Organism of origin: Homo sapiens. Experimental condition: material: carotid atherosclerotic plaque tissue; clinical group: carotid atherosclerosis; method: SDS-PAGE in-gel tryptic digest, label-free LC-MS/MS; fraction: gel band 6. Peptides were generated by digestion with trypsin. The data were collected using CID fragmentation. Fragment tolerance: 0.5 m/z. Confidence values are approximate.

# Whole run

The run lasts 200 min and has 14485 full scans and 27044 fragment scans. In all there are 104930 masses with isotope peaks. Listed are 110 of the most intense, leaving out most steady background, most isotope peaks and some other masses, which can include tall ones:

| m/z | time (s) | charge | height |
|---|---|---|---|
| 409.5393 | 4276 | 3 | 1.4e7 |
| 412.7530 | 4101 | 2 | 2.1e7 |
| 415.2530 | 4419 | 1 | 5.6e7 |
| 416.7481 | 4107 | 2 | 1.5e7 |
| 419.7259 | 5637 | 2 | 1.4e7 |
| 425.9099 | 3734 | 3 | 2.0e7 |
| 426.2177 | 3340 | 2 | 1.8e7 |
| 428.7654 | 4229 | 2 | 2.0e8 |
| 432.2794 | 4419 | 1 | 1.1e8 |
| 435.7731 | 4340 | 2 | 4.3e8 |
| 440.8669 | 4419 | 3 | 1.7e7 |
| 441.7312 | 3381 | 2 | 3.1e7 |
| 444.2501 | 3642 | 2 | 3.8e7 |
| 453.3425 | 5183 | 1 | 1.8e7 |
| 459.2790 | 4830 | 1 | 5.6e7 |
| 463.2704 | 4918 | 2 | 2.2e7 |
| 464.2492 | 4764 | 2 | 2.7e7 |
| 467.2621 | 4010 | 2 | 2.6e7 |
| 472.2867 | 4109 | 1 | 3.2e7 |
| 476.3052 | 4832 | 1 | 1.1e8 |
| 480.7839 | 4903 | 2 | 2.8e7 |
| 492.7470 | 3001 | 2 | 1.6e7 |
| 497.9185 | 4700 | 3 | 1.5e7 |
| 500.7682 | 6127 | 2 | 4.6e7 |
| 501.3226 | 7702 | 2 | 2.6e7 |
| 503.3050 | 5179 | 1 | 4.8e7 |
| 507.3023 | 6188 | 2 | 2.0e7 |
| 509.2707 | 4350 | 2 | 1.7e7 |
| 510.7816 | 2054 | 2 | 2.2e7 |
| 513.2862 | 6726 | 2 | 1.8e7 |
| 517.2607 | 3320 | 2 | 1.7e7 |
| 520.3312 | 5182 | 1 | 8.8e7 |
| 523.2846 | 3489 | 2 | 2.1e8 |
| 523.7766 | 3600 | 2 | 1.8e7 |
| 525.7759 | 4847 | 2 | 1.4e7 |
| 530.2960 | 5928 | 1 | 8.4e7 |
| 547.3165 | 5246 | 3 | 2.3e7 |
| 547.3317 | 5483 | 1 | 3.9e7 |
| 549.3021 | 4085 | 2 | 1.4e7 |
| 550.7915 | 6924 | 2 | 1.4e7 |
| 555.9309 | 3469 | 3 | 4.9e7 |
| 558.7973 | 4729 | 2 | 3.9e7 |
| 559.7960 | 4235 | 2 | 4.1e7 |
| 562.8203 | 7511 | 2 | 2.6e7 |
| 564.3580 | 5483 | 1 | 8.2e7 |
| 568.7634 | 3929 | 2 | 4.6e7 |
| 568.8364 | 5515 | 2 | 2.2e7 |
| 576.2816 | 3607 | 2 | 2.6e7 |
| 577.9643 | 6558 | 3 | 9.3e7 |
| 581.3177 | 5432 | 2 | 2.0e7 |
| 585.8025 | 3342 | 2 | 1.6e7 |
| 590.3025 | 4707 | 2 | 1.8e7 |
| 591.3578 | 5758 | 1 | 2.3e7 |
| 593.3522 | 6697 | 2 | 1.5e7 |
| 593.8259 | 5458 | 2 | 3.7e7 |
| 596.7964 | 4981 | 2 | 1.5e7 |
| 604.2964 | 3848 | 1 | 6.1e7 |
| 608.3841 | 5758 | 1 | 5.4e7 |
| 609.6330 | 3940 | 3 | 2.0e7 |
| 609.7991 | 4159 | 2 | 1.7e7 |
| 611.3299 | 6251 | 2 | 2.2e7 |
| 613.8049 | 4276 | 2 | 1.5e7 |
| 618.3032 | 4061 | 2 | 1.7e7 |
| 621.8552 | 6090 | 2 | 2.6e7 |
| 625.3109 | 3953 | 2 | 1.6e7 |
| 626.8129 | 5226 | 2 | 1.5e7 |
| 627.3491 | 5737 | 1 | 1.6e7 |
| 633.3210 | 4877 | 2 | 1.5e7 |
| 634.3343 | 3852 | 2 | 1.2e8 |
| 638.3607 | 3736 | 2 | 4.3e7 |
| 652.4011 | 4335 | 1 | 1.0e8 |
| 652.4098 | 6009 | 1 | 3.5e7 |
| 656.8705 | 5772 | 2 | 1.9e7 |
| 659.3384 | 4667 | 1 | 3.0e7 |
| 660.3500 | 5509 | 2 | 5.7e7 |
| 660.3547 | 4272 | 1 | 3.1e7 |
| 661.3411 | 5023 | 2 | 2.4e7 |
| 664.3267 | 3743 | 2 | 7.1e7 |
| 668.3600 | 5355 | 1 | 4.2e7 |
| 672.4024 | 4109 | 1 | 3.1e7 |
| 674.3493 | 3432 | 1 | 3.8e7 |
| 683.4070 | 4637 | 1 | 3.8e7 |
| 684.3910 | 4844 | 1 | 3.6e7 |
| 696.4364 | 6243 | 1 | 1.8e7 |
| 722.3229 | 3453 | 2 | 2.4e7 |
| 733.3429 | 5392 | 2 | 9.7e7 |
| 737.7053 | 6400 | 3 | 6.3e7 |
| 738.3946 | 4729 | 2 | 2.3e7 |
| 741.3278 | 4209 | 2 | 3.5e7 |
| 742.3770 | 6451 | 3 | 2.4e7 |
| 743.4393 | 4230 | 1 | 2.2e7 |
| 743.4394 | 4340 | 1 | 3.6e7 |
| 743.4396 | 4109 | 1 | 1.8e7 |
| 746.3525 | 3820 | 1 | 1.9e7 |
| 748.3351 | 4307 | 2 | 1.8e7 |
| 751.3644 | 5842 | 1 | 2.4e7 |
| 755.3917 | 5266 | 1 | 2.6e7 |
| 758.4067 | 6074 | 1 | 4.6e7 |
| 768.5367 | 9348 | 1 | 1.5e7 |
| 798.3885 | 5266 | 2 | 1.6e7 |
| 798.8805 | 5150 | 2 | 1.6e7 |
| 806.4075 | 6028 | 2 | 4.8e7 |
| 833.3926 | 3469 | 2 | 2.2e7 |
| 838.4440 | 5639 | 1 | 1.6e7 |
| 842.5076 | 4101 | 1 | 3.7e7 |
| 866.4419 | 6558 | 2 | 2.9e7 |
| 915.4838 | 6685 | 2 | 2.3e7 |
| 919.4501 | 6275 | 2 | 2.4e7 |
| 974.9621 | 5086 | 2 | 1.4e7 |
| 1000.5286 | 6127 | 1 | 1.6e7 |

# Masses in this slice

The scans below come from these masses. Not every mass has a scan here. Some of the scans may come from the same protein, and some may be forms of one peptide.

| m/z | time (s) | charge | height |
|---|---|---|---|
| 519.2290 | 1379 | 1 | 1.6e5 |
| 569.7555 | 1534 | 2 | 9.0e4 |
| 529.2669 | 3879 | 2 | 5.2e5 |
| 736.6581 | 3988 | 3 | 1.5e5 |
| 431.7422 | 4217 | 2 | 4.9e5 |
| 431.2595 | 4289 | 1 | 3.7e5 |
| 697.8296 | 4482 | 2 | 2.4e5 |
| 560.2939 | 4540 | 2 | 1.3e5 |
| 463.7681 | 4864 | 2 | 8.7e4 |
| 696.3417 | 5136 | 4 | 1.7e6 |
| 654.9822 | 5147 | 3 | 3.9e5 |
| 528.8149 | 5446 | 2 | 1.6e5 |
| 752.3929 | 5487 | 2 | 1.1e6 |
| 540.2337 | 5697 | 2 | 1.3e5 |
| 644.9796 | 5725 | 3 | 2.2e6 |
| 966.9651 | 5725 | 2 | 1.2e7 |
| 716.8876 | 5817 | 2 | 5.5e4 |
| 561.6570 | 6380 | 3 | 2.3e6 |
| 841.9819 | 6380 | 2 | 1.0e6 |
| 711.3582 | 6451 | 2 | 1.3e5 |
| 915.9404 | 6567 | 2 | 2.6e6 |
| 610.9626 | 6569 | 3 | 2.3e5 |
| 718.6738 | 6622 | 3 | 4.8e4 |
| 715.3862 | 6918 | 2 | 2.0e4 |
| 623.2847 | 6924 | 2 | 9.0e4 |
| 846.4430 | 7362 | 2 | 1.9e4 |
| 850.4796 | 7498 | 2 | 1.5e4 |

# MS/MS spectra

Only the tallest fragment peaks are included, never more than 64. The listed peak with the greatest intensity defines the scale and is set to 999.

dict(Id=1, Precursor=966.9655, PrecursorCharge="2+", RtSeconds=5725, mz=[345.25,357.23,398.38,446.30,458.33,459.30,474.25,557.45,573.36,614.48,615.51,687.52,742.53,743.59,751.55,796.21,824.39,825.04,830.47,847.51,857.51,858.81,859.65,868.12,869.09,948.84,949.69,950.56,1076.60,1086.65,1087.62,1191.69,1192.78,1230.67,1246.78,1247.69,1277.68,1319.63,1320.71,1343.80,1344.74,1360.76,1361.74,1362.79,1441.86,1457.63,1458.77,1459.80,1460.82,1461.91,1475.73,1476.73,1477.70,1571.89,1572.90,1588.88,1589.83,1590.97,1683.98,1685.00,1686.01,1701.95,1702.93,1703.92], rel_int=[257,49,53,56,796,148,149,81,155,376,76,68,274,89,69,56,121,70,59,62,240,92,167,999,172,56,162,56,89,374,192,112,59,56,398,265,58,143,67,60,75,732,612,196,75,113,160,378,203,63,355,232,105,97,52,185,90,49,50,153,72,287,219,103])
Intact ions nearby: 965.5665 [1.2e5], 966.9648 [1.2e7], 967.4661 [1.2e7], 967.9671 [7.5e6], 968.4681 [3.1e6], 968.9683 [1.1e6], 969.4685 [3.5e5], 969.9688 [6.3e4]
Identified fragments: {"y16++": 868.12, "y4": 458.33, "y12": 1360.76, "y12 isotope": 1361.74, "y11": 1246.78, "y13": 1459.80, "y6": 614.48, "y10": 1086.65, "b14": 1475.73, "b16": 1701.95, "y7": 742.53, "y11 isotope": 1247.69, "y3": 345.25, "y8": 857.51, "b14 isotope": 1476.73, "b16 isotope": 1702.93, "y13 isotope": 1460.82, "y10 isotope": 1087.62, "b15": 1588.88, "b14-NH3": 1458.77, "b6": 573.36, "b5": 474.25, "y4 isotope": 459.30, "b12": 1319.63, "y15++": 824.39, "b14-H2O": 1457.63, "b11": 1191.69, "b15 isotope": 1589.83, "b10": 1076.60, "y7 isotope": 743.59, "y5": 557.45, "y6 isotope": 615.51, "y13-H2O": 1441.86, "b7": 687.52, "b12 isotope": 1320.71, "b8": 847.51, "y12-NH3": 1343.80, "b8-NH3": 830.47, "b11 isotope": 1192.78, "y14++": 796.21, "a5": 446.30, "b16-H2O": 1683.98}
Rank 1: VVSGMVNC(cam)NDDQGVLLGR - near certain, 99%

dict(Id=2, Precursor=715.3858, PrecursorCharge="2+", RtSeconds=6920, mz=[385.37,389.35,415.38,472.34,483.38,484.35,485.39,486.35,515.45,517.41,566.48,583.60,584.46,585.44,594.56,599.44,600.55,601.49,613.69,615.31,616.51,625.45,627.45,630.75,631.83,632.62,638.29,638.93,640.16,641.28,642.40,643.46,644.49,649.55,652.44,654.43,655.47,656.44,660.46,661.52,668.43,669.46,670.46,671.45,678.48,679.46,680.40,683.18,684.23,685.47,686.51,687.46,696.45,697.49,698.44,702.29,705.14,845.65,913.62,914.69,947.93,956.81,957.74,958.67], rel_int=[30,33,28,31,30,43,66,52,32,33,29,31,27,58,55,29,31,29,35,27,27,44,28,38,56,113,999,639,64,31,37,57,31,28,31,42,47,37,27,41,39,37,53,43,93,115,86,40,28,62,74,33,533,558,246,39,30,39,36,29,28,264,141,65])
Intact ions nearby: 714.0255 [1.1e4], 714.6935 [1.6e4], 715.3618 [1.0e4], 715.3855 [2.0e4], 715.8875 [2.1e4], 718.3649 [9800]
Identified fragments: {"b7": 686.51, "b6": 585.44, "b7-H2O": 668.43, "y7": 845.65, "b9": 913.62, "y3": 389.35, "y4": 517.41, "b7 isotope": 687.46, "b5": 472.34}
Rank 1: DADAVLTNLQTLR - long shot, 25%

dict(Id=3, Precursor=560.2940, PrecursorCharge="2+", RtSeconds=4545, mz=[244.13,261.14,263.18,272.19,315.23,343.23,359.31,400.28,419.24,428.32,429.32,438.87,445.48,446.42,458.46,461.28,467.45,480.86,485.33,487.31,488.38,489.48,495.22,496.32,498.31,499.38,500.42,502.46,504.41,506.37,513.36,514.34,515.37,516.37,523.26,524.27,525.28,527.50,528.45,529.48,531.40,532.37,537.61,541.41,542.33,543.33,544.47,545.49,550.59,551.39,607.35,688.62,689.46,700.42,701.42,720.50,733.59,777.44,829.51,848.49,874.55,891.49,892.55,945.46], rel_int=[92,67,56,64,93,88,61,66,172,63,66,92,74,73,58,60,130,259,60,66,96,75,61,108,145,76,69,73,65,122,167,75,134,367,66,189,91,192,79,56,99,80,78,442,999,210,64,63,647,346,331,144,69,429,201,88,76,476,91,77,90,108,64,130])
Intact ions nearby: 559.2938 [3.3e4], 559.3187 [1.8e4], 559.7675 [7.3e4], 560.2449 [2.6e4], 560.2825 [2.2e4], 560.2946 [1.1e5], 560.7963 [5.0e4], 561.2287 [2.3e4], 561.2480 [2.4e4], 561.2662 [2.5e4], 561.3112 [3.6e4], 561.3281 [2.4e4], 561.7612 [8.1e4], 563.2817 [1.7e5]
Identified fragments: {"b9": 945.46, "a2": 244.13, "b8": 874.55, "y8": 848.49}
Rank 1: (ac)-QTSAM(ox)ALLAR - toss-up, 55%

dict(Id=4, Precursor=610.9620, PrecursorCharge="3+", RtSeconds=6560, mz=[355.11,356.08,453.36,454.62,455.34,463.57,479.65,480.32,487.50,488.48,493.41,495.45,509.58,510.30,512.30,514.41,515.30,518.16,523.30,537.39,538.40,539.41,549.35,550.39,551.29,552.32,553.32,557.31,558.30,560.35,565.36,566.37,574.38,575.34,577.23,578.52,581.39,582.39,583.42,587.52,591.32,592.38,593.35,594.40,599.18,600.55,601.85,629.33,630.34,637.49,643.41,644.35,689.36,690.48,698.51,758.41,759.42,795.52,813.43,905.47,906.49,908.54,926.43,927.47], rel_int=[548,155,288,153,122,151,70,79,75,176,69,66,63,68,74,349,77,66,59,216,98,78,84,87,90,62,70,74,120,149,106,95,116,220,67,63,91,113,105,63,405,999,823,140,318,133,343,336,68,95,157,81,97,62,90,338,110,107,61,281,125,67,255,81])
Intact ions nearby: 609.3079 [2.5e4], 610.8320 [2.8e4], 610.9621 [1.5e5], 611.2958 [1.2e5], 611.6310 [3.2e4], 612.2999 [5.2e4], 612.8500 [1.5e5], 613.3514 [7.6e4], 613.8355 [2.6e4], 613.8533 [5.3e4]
Identified fragments: {"y4": 514.41, "y10++": 601.85, "y6": 758.41, "b6": 629.33, "y7++": 453.36, "y7": 905.47, "b9": 926.43, "b10++": 537.39, "y5": 643.41, "y7 isotope": 906.49, "b5": 558.30, "y6 isotope": 759.42, "y11++": 637.49, "b9 isotope": 927.47, "y5 isotope": 644.35, "y4 isotope": 515.30, "y9++": 553.32, "b6 isotope": 630.34, "b9-H2O": 908.54, "b8": 813.43}
Rank 1: VEEEAAPSIFDEPLER - near certain, 99%

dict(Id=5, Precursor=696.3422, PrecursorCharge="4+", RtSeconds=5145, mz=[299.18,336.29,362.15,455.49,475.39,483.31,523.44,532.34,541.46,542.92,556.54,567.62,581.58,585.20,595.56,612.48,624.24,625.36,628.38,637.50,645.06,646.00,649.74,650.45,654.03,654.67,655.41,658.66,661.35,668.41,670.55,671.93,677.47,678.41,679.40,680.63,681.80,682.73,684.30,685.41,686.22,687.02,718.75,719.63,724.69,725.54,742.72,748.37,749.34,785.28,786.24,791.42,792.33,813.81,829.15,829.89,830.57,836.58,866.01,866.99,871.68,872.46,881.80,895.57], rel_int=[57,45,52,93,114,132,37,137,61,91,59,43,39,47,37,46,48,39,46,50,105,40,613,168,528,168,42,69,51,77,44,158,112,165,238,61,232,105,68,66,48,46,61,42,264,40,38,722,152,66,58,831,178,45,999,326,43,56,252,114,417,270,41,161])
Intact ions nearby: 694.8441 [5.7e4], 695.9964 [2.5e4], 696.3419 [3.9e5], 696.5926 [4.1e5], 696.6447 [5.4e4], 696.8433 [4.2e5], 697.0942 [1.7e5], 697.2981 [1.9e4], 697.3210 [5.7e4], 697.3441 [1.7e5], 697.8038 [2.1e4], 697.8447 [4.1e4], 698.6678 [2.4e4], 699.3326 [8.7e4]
Identified fragments: {"y21+++": 829.15, "y20+++": 791.42, "y19+++": 748.37, "y22+++": 871.68, "y18+++": 724.69, "y17+++": 681.80, "y14+++": 542.92, "b3": 299.18, "b6": 612.48}
Rank 1: VAQLEAQC(cam)QEPC(pam)KDTVQIHDITGK - toss-up, 60%

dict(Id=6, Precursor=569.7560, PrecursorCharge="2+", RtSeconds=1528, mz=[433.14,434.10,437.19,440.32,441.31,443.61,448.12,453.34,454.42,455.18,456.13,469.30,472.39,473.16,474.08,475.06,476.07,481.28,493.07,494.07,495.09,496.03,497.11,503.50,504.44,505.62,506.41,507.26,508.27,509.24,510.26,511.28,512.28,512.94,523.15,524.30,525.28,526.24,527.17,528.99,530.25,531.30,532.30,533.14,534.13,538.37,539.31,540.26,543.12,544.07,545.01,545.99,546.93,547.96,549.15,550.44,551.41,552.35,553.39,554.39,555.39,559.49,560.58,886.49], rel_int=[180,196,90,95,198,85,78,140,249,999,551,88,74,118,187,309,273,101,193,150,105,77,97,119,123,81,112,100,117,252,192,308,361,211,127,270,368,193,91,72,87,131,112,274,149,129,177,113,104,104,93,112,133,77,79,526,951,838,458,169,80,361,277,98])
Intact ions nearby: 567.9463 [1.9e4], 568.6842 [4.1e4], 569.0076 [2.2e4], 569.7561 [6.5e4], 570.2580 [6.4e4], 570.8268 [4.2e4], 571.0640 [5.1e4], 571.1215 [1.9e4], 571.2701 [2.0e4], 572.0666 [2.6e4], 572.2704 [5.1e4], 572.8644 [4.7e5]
Identified fragments: -
Rank 1: no confident match

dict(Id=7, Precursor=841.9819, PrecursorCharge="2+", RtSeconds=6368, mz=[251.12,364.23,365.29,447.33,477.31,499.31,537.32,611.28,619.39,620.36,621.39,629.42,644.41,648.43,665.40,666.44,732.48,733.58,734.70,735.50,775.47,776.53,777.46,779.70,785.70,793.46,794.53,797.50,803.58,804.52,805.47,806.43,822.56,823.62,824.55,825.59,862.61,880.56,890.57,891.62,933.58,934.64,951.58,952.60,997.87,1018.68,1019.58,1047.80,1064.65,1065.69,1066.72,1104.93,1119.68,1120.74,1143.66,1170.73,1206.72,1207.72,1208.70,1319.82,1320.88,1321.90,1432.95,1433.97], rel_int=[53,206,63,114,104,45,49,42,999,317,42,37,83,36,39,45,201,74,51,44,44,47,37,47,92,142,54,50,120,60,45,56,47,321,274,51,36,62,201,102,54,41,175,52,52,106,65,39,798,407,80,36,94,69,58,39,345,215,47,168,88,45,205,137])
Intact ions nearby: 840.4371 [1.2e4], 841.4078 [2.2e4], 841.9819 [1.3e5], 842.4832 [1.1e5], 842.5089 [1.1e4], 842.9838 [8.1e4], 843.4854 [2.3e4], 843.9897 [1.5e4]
Identified fragments: {"y5": 619.39, "b10": 1064.65, "b10 isotope": 1065.69, "y11": 1206.72, "y5 isotope": 620.36, "y11 isotope": 1207.72, "b3": 364.23, "y13": 1432.95, "y6": 732.48, "y8": 890.57, "b9": 951.58, "y12": 1319.82, "b7": 793.46, "y13 isotope": 1433.97, "y7": 803.58, "y9": 1018.68, "b4": 477.31, "y8 isotope": 891.62, "y10": 1119.68, "y14++": 785.70, "y12 isotope": 1320.88, "y6 isotope": 733.58, "y10 isotope": 1120.74, "y9 isotope": 1019.58, "b3 isotope": 365.29, "b8": 880.56, "y7 isotope": 804.52, "b11-H2O": 1143.66, "b9-H2O": 933.58, "b7 isotope": 794.53, "b2": 251.12, "b9 isotope": 952.60, "b7-NH3": 776.53, "b7-H2O": 775.47, "b6": 665.40, "b6-NH3": 648.43, "b8-H2O": 862.61}
Rank 1: IHLISTQSAIPYALR - near certain, 99%

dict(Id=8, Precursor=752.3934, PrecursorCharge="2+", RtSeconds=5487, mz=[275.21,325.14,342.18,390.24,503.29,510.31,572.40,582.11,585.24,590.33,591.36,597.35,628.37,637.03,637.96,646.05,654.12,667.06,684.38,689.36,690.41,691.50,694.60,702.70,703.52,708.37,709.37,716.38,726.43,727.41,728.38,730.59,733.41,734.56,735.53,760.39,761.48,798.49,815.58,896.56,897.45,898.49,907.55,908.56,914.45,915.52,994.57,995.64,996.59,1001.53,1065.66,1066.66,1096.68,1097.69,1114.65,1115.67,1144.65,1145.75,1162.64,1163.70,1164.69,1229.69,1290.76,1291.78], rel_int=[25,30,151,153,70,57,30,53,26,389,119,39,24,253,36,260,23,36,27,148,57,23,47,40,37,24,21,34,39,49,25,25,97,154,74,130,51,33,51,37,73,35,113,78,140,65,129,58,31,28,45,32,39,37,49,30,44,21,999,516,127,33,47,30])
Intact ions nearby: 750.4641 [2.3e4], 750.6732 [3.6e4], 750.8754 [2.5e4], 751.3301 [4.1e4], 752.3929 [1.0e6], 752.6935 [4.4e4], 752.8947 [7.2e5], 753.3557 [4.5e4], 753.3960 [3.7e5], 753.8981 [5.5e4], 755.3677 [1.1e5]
Identified fragments: {"b3": 390.24, "y6": 760.39, "y6 isotope": 761.48, "b6-NH3": 727.41, "y9": 1114.65, "b6-H2O": 726.43, "y9-H2O": 1096.68, "b10": 1229.69, "b6-NH3 isotope": 728.38, "y2": 275.21}
Rank 1: ELM(ox)ILKEQNNQK - very likely, 90%

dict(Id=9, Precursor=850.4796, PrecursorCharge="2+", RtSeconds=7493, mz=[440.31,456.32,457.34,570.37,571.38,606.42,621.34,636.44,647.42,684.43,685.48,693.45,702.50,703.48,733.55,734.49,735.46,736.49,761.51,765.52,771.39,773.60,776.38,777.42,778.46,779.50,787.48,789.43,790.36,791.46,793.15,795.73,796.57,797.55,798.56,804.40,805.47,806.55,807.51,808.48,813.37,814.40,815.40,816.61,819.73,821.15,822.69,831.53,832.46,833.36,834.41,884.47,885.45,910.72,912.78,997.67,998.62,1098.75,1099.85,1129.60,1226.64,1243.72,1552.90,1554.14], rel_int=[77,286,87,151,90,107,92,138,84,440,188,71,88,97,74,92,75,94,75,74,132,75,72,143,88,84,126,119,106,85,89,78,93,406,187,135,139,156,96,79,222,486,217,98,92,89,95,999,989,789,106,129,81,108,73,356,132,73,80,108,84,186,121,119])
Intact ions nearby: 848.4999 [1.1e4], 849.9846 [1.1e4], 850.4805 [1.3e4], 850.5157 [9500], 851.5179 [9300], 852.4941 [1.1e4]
Identified fragments: {"y6": 684.43, "y7": 797.55, "y9": 997.67, "y4": 456.32, "y6 isotope": 685.48, "y7 isotope": 798.56, "b12": 1243.72, "y5": 570.37, "b8-H2O": 771.39, "y9 isotope": 998.62, "b9-H2O": 884.47, "b15": 1552.90, "b8": 789.43, "y8": 910.72, "b11": 1129.60, "b7": 702.50, "y4 isotope": 457.34, "b12-NH3": 1226.64, "b9-H2O isotope": 885.45, "a8": 761.51, "y10": 1098.75}
Rank 1: ESVLTATSILNNPIVK with an M+1 precursor - very likely, 90%

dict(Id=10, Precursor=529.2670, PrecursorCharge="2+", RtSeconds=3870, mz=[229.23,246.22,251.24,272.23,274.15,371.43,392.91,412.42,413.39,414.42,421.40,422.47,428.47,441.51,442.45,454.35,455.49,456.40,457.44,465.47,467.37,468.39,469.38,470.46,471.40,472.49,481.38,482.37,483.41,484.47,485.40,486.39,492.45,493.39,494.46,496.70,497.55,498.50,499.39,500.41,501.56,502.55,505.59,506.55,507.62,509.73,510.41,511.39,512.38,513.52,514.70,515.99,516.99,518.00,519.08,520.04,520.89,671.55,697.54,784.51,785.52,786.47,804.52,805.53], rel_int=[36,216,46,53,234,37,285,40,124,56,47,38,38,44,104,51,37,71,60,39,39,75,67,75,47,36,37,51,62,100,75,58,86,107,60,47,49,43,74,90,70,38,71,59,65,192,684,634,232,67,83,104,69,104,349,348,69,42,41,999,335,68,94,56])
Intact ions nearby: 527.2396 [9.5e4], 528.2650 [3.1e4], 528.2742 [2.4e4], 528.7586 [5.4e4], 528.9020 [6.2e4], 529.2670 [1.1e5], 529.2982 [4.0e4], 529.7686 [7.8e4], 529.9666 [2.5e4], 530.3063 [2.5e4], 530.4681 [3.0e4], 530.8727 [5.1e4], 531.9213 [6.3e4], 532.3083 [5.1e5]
Identified fragments: {"y7": 784.51, "y7 isotope": 785.52, "y7++": 392.91, "b2": 274.15, "a2": 246.22, "b4": 470.46, "y2": 272.23, "y4": 428.47}
Rank 1: C(pam)VPVC(cam)GVPR - very likely, 90%

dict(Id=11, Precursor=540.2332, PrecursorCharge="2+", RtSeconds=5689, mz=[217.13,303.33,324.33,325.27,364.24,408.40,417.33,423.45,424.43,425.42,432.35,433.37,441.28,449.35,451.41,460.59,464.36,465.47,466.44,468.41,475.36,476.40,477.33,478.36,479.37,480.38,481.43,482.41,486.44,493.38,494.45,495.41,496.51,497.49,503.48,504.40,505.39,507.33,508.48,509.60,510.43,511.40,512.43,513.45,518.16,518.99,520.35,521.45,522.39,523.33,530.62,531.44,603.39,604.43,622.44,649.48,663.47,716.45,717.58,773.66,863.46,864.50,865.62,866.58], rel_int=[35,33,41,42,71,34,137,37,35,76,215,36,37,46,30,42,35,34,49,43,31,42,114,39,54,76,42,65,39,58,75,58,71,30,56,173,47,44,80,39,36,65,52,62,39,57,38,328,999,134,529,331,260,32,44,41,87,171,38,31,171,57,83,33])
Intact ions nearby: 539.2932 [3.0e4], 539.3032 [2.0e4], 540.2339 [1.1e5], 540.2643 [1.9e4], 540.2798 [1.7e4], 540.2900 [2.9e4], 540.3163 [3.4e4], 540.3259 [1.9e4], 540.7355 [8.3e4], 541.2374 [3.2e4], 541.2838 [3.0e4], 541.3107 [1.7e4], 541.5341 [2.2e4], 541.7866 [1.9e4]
Identified fragments: {"y4": 603.39, "y6++": 432.35, "y6": 863.46, "y5": 716.45, "y3": 417.33, "b4": 477.33, "b5": 663.47, "b3": 364.24, "y6 isotope": 864.50, "a4": 449.35, "b4 isotope": 478.36, "y5 isotope": 717.58, "b2": 217.13, "y2": 303.33, "y4 isotope": 604.43}
Rank 1: SEM(ox)IWNFH - near certain, 99%

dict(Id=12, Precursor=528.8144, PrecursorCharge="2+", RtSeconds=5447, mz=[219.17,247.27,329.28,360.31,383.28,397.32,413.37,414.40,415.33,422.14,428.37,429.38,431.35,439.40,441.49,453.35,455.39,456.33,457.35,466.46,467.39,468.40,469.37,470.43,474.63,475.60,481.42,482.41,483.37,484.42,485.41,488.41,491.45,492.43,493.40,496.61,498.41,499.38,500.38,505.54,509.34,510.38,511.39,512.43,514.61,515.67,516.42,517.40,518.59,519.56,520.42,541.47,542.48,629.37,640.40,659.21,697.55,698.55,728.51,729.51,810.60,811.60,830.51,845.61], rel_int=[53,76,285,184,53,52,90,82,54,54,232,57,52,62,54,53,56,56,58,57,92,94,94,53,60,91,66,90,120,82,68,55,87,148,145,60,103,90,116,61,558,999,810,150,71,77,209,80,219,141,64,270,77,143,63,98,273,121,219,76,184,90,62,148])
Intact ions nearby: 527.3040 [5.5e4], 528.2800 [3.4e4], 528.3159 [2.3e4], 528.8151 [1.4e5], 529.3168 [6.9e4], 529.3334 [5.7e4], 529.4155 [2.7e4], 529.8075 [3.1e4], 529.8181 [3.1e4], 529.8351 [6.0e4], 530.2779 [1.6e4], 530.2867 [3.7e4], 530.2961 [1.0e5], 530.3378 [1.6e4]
Identified fragments: {"y3": 329.28, "y7": 697.55, "y5": 541.47, "y4": 428.37, "b7": 728.51, "b5": 516.42, "y8": 810.60, "b3": 360.31, "b6": 629.37, "y7 isotope": 698.55, "b5-H2O": 498.41, "y8 isotope": 811.60, "b5 isotope": 517.40, "y5 isotope": 542.48, "b7 isotope": 729.51, "b2": 247.27, "y4 isotope": 429.38, "y9++": 455.39, "a5": 488.41, "a2": 219.17}
Rank 1: M(ox)VLGVIVPGR - near certain, 99%

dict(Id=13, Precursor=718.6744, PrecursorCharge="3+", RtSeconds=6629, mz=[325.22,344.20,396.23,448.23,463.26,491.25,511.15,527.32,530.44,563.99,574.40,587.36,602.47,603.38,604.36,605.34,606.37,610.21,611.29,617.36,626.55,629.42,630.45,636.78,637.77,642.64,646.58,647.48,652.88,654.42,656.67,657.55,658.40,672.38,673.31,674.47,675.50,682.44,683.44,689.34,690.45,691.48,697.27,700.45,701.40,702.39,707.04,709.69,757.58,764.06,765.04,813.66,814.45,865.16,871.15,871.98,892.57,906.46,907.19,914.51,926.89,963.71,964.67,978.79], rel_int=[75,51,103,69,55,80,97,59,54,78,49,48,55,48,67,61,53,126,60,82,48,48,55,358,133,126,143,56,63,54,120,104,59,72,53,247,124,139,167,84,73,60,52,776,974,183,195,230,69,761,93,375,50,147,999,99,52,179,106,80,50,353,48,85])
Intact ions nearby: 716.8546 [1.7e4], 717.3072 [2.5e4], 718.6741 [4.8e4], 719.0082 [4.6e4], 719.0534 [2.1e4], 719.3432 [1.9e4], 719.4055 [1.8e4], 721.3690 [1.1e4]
Identified fragments: {"y15++": 871.15, "y13++": 764.06, "y14++": 813.66, "y17++": 963.71, "y16++": 906.46, "b6-H2O": 610.21, "y11++": 656.67, "b4-H2O": 396.23, "b5-H2O": 511.15, "y10++": 563.99, "b3-H2O": 325.22, "y5": 527.32}
Rank 1: EVNADVVDWIQQDDGSVHK - near certain, 99%

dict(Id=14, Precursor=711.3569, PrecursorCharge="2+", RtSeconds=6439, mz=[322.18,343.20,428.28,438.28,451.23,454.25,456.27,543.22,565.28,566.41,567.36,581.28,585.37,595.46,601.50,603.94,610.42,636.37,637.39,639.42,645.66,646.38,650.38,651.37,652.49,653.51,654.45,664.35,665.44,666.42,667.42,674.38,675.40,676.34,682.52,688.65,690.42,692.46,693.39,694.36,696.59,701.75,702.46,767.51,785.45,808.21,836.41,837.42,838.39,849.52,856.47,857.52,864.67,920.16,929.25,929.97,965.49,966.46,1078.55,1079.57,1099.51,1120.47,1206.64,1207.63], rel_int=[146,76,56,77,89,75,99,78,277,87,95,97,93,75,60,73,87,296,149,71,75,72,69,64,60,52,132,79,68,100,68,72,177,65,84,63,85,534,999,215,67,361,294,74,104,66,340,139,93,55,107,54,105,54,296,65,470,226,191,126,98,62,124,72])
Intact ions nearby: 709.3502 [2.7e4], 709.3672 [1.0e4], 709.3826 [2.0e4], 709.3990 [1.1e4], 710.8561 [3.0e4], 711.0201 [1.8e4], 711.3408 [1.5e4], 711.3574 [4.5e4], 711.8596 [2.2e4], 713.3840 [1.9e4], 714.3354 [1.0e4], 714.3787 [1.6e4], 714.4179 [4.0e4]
Identified fragments: -
Rank 1: no confident match

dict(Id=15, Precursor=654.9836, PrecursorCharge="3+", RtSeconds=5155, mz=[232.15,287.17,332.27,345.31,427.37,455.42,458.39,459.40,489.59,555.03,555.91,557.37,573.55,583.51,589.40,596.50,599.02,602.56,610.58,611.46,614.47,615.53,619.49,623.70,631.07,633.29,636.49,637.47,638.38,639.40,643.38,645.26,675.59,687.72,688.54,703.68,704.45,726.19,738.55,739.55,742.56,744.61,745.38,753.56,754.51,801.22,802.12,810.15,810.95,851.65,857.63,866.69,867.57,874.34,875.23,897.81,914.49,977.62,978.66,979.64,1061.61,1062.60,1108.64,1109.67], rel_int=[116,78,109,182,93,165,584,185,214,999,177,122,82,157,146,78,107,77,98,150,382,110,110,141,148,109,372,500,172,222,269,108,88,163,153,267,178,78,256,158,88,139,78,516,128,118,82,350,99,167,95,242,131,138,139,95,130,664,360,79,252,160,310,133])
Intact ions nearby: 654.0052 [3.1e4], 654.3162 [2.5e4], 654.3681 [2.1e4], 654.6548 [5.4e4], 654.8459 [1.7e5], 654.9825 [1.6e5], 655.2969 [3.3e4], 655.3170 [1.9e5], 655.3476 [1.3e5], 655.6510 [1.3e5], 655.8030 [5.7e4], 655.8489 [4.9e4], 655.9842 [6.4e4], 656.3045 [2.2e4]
Identified fragments: -
Rank 1: unidentified

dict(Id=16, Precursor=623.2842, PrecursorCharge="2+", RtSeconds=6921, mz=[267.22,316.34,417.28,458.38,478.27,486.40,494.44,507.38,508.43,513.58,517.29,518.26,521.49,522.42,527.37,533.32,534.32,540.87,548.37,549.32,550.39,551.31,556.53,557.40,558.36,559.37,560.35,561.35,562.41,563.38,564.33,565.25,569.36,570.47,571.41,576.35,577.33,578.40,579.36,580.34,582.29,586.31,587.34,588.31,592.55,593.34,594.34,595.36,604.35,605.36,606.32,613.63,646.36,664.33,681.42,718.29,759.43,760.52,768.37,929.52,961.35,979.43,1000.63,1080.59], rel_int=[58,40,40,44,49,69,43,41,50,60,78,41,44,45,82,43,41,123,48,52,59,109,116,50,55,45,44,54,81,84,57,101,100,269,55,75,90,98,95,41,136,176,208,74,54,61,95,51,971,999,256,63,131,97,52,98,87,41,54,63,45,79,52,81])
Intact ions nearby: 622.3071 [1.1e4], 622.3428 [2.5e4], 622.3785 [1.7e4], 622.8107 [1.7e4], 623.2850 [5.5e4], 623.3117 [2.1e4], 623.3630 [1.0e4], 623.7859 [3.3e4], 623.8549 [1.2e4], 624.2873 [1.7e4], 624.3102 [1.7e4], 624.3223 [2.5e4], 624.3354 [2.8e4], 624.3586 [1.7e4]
Identified fragments: {"y5": 582.29, "b6-H2O": 646.36, "b5": 565.25, "b6": 664.33, "b10": 1080.59, "b9": 979.43, "y2": 267.22, "y7": 768.37, "y6": 681.42, "b4": 478.27, "b9-H2O": 961.35}
Rank 1: NYEASVDSLTF - very likely, 85%

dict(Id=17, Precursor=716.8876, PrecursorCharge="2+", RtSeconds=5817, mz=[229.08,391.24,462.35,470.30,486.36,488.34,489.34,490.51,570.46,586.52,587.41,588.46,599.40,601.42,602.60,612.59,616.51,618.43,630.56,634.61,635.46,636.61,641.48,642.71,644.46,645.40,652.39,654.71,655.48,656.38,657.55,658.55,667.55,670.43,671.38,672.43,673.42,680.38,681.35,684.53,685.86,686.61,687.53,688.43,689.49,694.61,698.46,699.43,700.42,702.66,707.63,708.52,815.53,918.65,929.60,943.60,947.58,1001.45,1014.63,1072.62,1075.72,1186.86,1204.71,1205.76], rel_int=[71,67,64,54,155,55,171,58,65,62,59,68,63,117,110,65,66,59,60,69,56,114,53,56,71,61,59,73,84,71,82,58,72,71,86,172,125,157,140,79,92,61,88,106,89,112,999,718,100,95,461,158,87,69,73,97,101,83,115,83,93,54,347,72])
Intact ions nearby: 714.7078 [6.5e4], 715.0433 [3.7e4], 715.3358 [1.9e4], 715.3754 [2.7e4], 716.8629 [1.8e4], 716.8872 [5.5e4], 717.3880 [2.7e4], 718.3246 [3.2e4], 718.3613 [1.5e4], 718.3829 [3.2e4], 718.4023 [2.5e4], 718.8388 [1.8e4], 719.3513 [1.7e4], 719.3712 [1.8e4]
Identified fragments: {"precursor-H2O++": 707.63, "b11": 1204.71, "y4": 486.36, "b6-NH3": 601.42, "y9": 1014.63, "b9": 947.58, "y8": 943.60, "b10": 1075.72, "y7": 815.53, "b9-H2O": 929.60, "b11 isotope": 1205.76, "a4": 391.24, "a5": 462.35, "y5": 599.40, "b6": 618.43}
Rank 1: FTAVAQTDLKEPL - near certain, 99%

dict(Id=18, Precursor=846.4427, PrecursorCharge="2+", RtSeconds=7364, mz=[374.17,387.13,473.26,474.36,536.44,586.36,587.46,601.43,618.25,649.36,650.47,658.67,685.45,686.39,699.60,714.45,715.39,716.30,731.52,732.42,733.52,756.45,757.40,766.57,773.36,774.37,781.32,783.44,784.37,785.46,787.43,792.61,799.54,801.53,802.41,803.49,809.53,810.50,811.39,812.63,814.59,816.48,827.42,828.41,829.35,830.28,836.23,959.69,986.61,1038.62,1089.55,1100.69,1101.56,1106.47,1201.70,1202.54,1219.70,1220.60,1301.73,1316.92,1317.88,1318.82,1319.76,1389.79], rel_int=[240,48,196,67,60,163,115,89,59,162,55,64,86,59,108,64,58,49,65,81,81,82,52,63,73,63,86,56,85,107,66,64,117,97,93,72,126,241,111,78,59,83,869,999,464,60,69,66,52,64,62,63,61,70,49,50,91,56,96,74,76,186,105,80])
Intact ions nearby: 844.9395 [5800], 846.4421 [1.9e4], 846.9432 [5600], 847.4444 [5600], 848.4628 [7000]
Identified fragments: {"y3": 374.17, "y4 or b4-H2O": 473.26, "b11": 1318.82, "y5": 586.36, "y6": 699.60, "b11 isotope": 1319.76, "b11-NH3": 1301.73, "b10": 1219.70, "y10++": 601.43, "b12": 1389.79, "y11 isotope": 1317.88, "y11": 1316.92, "b9": 1106.47, "y8": 959.69, "b9-NH3": 1089.55, "b10 isotope": 1220.60, "b10-NH3": 1202.54}
Rank 1: DFIDNQM(ox)LLLVAQR - near certain, 99%

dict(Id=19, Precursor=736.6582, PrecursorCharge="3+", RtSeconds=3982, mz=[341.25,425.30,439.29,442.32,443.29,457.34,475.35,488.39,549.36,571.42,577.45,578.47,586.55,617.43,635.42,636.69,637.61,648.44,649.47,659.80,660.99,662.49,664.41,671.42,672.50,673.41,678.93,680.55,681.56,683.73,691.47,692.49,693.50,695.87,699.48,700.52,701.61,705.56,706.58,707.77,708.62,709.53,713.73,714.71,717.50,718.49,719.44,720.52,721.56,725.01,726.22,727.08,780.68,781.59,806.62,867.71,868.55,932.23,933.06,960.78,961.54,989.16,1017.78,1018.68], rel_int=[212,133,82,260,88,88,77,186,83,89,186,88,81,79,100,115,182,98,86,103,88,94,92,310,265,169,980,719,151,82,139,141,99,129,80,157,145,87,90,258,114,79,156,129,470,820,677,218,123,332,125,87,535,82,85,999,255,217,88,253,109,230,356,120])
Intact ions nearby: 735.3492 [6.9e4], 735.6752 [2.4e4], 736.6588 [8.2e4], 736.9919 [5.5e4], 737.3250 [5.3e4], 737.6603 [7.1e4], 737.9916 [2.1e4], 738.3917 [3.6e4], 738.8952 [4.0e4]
Identified fragments: {"y15++": 867.71, "y19+++": 678.93, "y12++": 680.55, "y14++ or b15++": 780.68, "y19++ or b20++": 1017.78, "y17++": 960.78, "y18++": 989.16, "y16++": 932.23, "y5 or y10-H2O++": 577.45, "y6": 648.44, "y10++": 586.55, "b6": 475.35}
Rank 1: SSGGGEC(pam)TVSTQEHEAPGTFR - toss-up, 60%

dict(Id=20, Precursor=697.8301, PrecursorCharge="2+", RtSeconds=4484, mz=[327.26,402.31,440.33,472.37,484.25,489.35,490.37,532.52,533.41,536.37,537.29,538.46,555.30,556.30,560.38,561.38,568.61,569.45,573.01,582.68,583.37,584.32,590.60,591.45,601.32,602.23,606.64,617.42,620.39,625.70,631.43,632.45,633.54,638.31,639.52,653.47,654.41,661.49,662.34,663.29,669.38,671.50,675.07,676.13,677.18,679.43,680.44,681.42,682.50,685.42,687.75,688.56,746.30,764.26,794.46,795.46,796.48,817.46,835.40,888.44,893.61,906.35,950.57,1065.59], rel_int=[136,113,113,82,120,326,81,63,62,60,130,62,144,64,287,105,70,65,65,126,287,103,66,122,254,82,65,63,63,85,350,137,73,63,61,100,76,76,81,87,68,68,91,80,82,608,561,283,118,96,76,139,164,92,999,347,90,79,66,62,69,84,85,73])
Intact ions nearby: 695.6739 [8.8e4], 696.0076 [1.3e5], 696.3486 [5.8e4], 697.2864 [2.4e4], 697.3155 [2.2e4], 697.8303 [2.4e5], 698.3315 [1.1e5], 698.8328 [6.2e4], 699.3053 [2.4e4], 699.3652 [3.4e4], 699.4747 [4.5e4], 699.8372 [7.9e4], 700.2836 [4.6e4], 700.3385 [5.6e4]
Identified fragments: {"y8": 794.46, "y7": 631.43, "y8 isotope": 795.46, "y5": 489.35, "y6": 560.38, "b6-H2O": 583.37, "b6": 601.32, "b7-H2O": 746.30, "y7 isotope": 632.45, "y3-H2O": 327.26, "b5-H2O": 484.25, "y4": 402.31, "y6 isotope": 561.38, "b6-H2O isotope": 584.32, "b7": 764.26, "y10": 950.57, "b9": 906.35, "b6 isotope": 602.23, "y5-NH3": 472.37, "y5 isotope": 490.37, "b8-H2O": 817.46, "y11": 1065.59, "y9": 893.61, "b8": 835.40, "b9-H2O": 888.44}
Rank 1: EEADGVYAASGGLR - near certain, 99%

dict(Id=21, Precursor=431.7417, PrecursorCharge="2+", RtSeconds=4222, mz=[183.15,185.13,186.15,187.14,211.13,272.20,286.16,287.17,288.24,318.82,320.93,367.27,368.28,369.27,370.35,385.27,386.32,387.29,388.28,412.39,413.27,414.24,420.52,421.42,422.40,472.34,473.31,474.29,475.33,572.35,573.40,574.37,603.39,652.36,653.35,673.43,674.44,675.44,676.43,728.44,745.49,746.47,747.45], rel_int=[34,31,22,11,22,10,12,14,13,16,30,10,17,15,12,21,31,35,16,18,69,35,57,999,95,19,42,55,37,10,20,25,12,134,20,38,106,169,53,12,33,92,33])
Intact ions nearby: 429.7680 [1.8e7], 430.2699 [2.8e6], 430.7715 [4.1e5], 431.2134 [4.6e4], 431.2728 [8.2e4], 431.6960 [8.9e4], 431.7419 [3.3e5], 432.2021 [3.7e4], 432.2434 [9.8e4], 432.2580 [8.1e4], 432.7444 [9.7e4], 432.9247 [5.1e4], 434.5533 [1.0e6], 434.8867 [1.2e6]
Identified fragments: -
Rank 1: WSNSKLK - very likely, 90%

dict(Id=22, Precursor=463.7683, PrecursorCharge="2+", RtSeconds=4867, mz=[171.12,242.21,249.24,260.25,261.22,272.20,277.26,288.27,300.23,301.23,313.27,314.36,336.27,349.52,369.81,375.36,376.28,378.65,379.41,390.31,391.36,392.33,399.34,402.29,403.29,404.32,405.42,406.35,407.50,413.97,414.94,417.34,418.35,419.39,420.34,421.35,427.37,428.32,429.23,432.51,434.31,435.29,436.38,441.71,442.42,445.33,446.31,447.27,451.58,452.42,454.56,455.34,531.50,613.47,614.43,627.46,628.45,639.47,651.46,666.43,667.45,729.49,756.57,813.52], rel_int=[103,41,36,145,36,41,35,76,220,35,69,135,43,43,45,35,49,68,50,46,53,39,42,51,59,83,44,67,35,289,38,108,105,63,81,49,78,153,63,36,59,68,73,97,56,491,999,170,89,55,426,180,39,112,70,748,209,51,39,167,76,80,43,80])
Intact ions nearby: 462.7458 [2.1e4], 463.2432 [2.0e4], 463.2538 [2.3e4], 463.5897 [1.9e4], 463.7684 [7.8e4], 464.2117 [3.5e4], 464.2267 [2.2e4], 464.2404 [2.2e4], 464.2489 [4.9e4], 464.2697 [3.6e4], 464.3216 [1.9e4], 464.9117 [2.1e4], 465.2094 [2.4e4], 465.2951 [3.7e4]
Identified fragments: {"y5": 627.46, "precursor-H2O++": 454.56, "b3": 300.23, "y5 isotope": 628.45, "y5++": 314.36, "y3": 417.34, "b2": 171.12, "y7": 813.52, "y2": 288.27, "b6": 639.47, "y6": 756.57, "y3-H2O": 399.34, "a3": 272.20}
Rank 1: LGEPIELR - near certain, 98%

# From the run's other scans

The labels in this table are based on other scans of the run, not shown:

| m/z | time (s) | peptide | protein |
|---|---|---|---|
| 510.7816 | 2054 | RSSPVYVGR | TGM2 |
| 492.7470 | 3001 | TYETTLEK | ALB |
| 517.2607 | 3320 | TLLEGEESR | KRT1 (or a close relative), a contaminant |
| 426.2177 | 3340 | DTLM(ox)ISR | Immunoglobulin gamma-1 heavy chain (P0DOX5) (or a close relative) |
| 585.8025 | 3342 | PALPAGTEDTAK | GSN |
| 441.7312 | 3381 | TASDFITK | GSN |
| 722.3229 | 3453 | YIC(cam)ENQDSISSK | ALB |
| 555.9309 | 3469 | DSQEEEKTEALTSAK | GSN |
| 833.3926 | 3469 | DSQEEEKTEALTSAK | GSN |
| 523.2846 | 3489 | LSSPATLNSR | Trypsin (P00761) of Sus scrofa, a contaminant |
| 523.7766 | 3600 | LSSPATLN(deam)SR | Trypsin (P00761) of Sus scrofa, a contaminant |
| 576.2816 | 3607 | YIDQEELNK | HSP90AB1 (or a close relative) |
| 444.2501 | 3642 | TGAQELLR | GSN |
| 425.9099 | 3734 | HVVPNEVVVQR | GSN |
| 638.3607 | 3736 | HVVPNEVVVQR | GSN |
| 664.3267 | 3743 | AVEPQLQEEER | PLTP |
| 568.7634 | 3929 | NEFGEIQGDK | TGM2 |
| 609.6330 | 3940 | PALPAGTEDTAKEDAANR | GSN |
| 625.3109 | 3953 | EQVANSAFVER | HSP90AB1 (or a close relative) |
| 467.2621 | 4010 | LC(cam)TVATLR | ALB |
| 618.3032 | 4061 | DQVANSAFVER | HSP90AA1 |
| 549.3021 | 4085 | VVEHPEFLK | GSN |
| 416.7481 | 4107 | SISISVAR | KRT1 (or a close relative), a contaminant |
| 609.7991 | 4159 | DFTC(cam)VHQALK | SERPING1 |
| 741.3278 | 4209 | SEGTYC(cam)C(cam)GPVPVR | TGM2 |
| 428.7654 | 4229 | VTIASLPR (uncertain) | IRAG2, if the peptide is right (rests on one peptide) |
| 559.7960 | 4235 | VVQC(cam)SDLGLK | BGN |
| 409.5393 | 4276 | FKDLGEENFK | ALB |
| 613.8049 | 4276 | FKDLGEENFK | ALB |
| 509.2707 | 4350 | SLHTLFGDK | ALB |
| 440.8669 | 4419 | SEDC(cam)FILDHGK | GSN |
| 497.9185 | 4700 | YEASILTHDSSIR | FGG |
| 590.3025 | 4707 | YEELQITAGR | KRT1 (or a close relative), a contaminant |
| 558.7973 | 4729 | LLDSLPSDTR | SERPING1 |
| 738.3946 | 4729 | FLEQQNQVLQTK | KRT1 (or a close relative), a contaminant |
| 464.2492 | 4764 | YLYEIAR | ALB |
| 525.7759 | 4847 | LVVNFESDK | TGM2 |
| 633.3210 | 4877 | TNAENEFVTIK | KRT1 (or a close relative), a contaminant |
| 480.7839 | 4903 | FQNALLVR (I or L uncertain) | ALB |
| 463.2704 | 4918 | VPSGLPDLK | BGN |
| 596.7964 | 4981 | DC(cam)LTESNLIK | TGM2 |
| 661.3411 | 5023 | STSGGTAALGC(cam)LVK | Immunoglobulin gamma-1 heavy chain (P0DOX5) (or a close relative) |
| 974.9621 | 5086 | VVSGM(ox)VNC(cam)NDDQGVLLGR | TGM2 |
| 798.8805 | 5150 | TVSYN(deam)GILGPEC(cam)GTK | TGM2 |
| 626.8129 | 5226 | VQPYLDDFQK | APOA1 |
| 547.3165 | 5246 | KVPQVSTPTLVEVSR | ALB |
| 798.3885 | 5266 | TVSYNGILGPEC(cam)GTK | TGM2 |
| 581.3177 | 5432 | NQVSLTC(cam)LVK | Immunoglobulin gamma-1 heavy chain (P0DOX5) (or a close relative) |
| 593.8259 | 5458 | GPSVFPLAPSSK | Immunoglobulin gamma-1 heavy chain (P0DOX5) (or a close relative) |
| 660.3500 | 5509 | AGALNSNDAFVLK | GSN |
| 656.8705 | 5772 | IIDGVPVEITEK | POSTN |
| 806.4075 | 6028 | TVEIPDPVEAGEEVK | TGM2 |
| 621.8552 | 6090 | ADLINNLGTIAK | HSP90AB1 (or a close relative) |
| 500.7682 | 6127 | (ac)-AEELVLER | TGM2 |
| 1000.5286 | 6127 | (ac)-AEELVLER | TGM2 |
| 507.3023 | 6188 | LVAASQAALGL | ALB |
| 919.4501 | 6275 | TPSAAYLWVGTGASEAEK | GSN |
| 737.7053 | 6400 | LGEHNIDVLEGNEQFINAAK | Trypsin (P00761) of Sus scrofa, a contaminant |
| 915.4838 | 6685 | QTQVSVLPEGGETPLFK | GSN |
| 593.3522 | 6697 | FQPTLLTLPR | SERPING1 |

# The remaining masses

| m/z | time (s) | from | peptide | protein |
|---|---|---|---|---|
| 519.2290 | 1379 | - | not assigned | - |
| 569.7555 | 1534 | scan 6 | not assigned | - |
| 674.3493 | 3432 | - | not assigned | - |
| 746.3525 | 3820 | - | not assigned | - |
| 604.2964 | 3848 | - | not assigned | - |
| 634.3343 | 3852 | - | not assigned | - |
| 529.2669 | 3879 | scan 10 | C(pam)VPVC(cam)GVPR | C1S |
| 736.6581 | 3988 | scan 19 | SSGGGEC(pam)TVSTQEHEAPGTFR (uncertain) | DTX3L, if the peptide is right |
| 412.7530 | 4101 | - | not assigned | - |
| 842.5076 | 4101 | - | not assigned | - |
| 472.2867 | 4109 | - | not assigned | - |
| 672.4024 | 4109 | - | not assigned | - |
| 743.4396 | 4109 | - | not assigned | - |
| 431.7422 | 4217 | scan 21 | WSNSKLK | C1S |
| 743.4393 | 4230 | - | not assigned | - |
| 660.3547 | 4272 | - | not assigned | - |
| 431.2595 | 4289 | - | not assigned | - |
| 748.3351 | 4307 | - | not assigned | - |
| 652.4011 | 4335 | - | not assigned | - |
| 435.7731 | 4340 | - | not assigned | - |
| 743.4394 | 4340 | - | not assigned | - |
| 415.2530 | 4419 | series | likely an ethoxylated polymer, in a series with steps of C2H4O | - |
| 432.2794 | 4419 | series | likely an ethoxylated polymer, in a series with steps of C2H4O | - |
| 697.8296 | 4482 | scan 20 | EEADGVYAASGGLR | FES |
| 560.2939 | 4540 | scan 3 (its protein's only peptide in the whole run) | (ac)-QTSAM(ox)ALLAR (uncertain) | CYP27C1, if the peptide is right (rests on one peptide) |
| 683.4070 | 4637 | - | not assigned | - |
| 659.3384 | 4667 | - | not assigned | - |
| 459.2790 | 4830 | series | likely an ethoxylated polymer, in a series with steps of C2H4O | - |
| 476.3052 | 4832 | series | likely an ethoxylated polymer, in a series with steps of C2H4O | - |
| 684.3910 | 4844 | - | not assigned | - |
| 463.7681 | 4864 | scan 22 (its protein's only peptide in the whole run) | LGEPIELR | MPEG1 (rests on one peptide) |
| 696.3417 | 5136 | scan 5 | VAQLEAQC(cam)QEPC(pam)KDTVQIHDITGK (uncertain) | FGG, if the peptide is right |
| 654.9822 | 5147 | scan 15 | not assigned | - |
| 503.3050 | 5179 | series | likely an ethoxylated polymer, in a series with steps of C2H4O | - |
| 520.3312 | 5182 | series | likely an ethoxylated polymer, in a series with steps of C2H4O | - |
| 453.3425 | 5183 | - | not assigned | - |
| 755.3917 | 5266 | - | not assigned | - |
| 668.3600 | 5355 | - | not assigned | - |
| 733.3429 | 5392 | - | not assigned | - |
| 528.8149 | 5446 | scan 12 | M(ox)VLGVIVPGR | HGF |
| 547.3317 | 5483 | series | likely an ethoxylated polymer, in a series with steps of C2H4O | - |
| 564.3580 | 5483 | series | likely an ethoxylated polymer, in a series with steps of C2H4O | - |
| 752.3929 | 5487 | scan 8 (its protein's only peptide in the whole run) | ELM(ox)ILKEQNNQK | PPFIA1 (rests on one peptide) |
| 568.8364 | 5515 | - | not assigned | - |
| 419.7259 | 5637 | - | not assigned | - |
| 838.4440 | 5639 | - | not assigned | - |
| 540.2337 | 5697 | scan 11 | SEM(ox)IWNFH | TGM2 |
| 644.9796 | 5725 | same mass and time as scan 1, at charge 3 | VVSGMVNC(cam)NDDQGVLLGR | TGM2 |
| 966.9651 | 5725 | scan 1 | VVSGMVNC(cam)NDDQGVLLGR | TGM2 |
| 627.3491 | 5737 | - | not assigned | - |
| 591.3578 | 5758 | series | likely an ethoxylated polymer, in a series with steps of C2H4O | - |
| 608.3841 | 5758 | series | likely an ethoxylated polymer, in a series with steps of C2H4O | - |
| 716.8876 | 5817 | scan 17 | FTAVAQTDLKEPL | SERPINE2 |
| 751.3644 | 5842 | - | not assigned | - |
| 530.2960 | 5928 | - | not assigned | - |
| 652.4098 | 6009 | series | likely an ethoxylated polymer, in a series with steps of C2H4O | - |
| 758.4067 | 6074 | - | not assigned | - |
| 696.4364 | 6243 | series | likely an ethoxylated polymer, in a series with steps of C2H4O | - |
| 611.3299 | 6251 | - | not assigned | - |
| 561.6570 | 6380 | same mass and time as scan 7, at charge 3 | IHLISTQSAIPYALR | FGG |
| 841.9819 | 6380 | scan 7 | IHLISTQSAIPYALR | FGG |
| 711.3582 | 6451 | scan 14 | not assigned | - |
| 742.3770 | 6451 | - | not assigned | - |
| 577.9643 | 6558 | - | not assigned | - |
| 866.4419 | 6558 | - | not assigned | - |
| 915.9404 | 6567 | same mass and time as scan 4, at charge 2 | VEEEAAPSIFDEPLER | LMOD1 |
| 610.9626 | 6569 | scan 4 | VEEEAAPSIFDEPLER | LMOD1 |
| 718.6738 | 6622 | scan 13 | EVNADVVDWIQQDDGSVHK | TGM2 |
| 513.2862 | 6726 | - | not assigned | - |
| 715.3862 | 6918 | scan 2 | DADAVLTNLQTLR (only a guess) | PLOD3, if the peptide is right |
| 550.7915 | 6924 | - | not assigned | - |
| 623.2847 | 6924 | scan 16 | NYEASVDSLTF | TGM2 |
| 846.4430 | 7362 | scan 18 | DFIDNQM(ox)LLLVAQR | SSH3 |
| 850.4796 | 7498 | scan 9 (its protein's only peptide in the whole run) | ESVLTATSILNNPIVK with an M+1 precursor | ZNF326 (rests on one peptide) |
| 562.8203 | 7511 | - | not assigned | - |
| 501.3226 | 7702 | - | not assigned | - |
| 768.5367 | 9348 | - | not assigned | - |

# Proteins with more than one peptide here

- Scans 1, 11, 13 and 16: 4 peptides of Protein-glutamine gamma-glutamyltransferase 2 (TGM2, P21980). These scans cover residues 49-59, 223-240, 328-335 and 396-414 of its 687 residues.
- Scans 10 and 21: 2 peptides of Complement C1s subcomponent (C1S, P09871). These scans cover residues 347-353 and 421-429 of its 688 residues.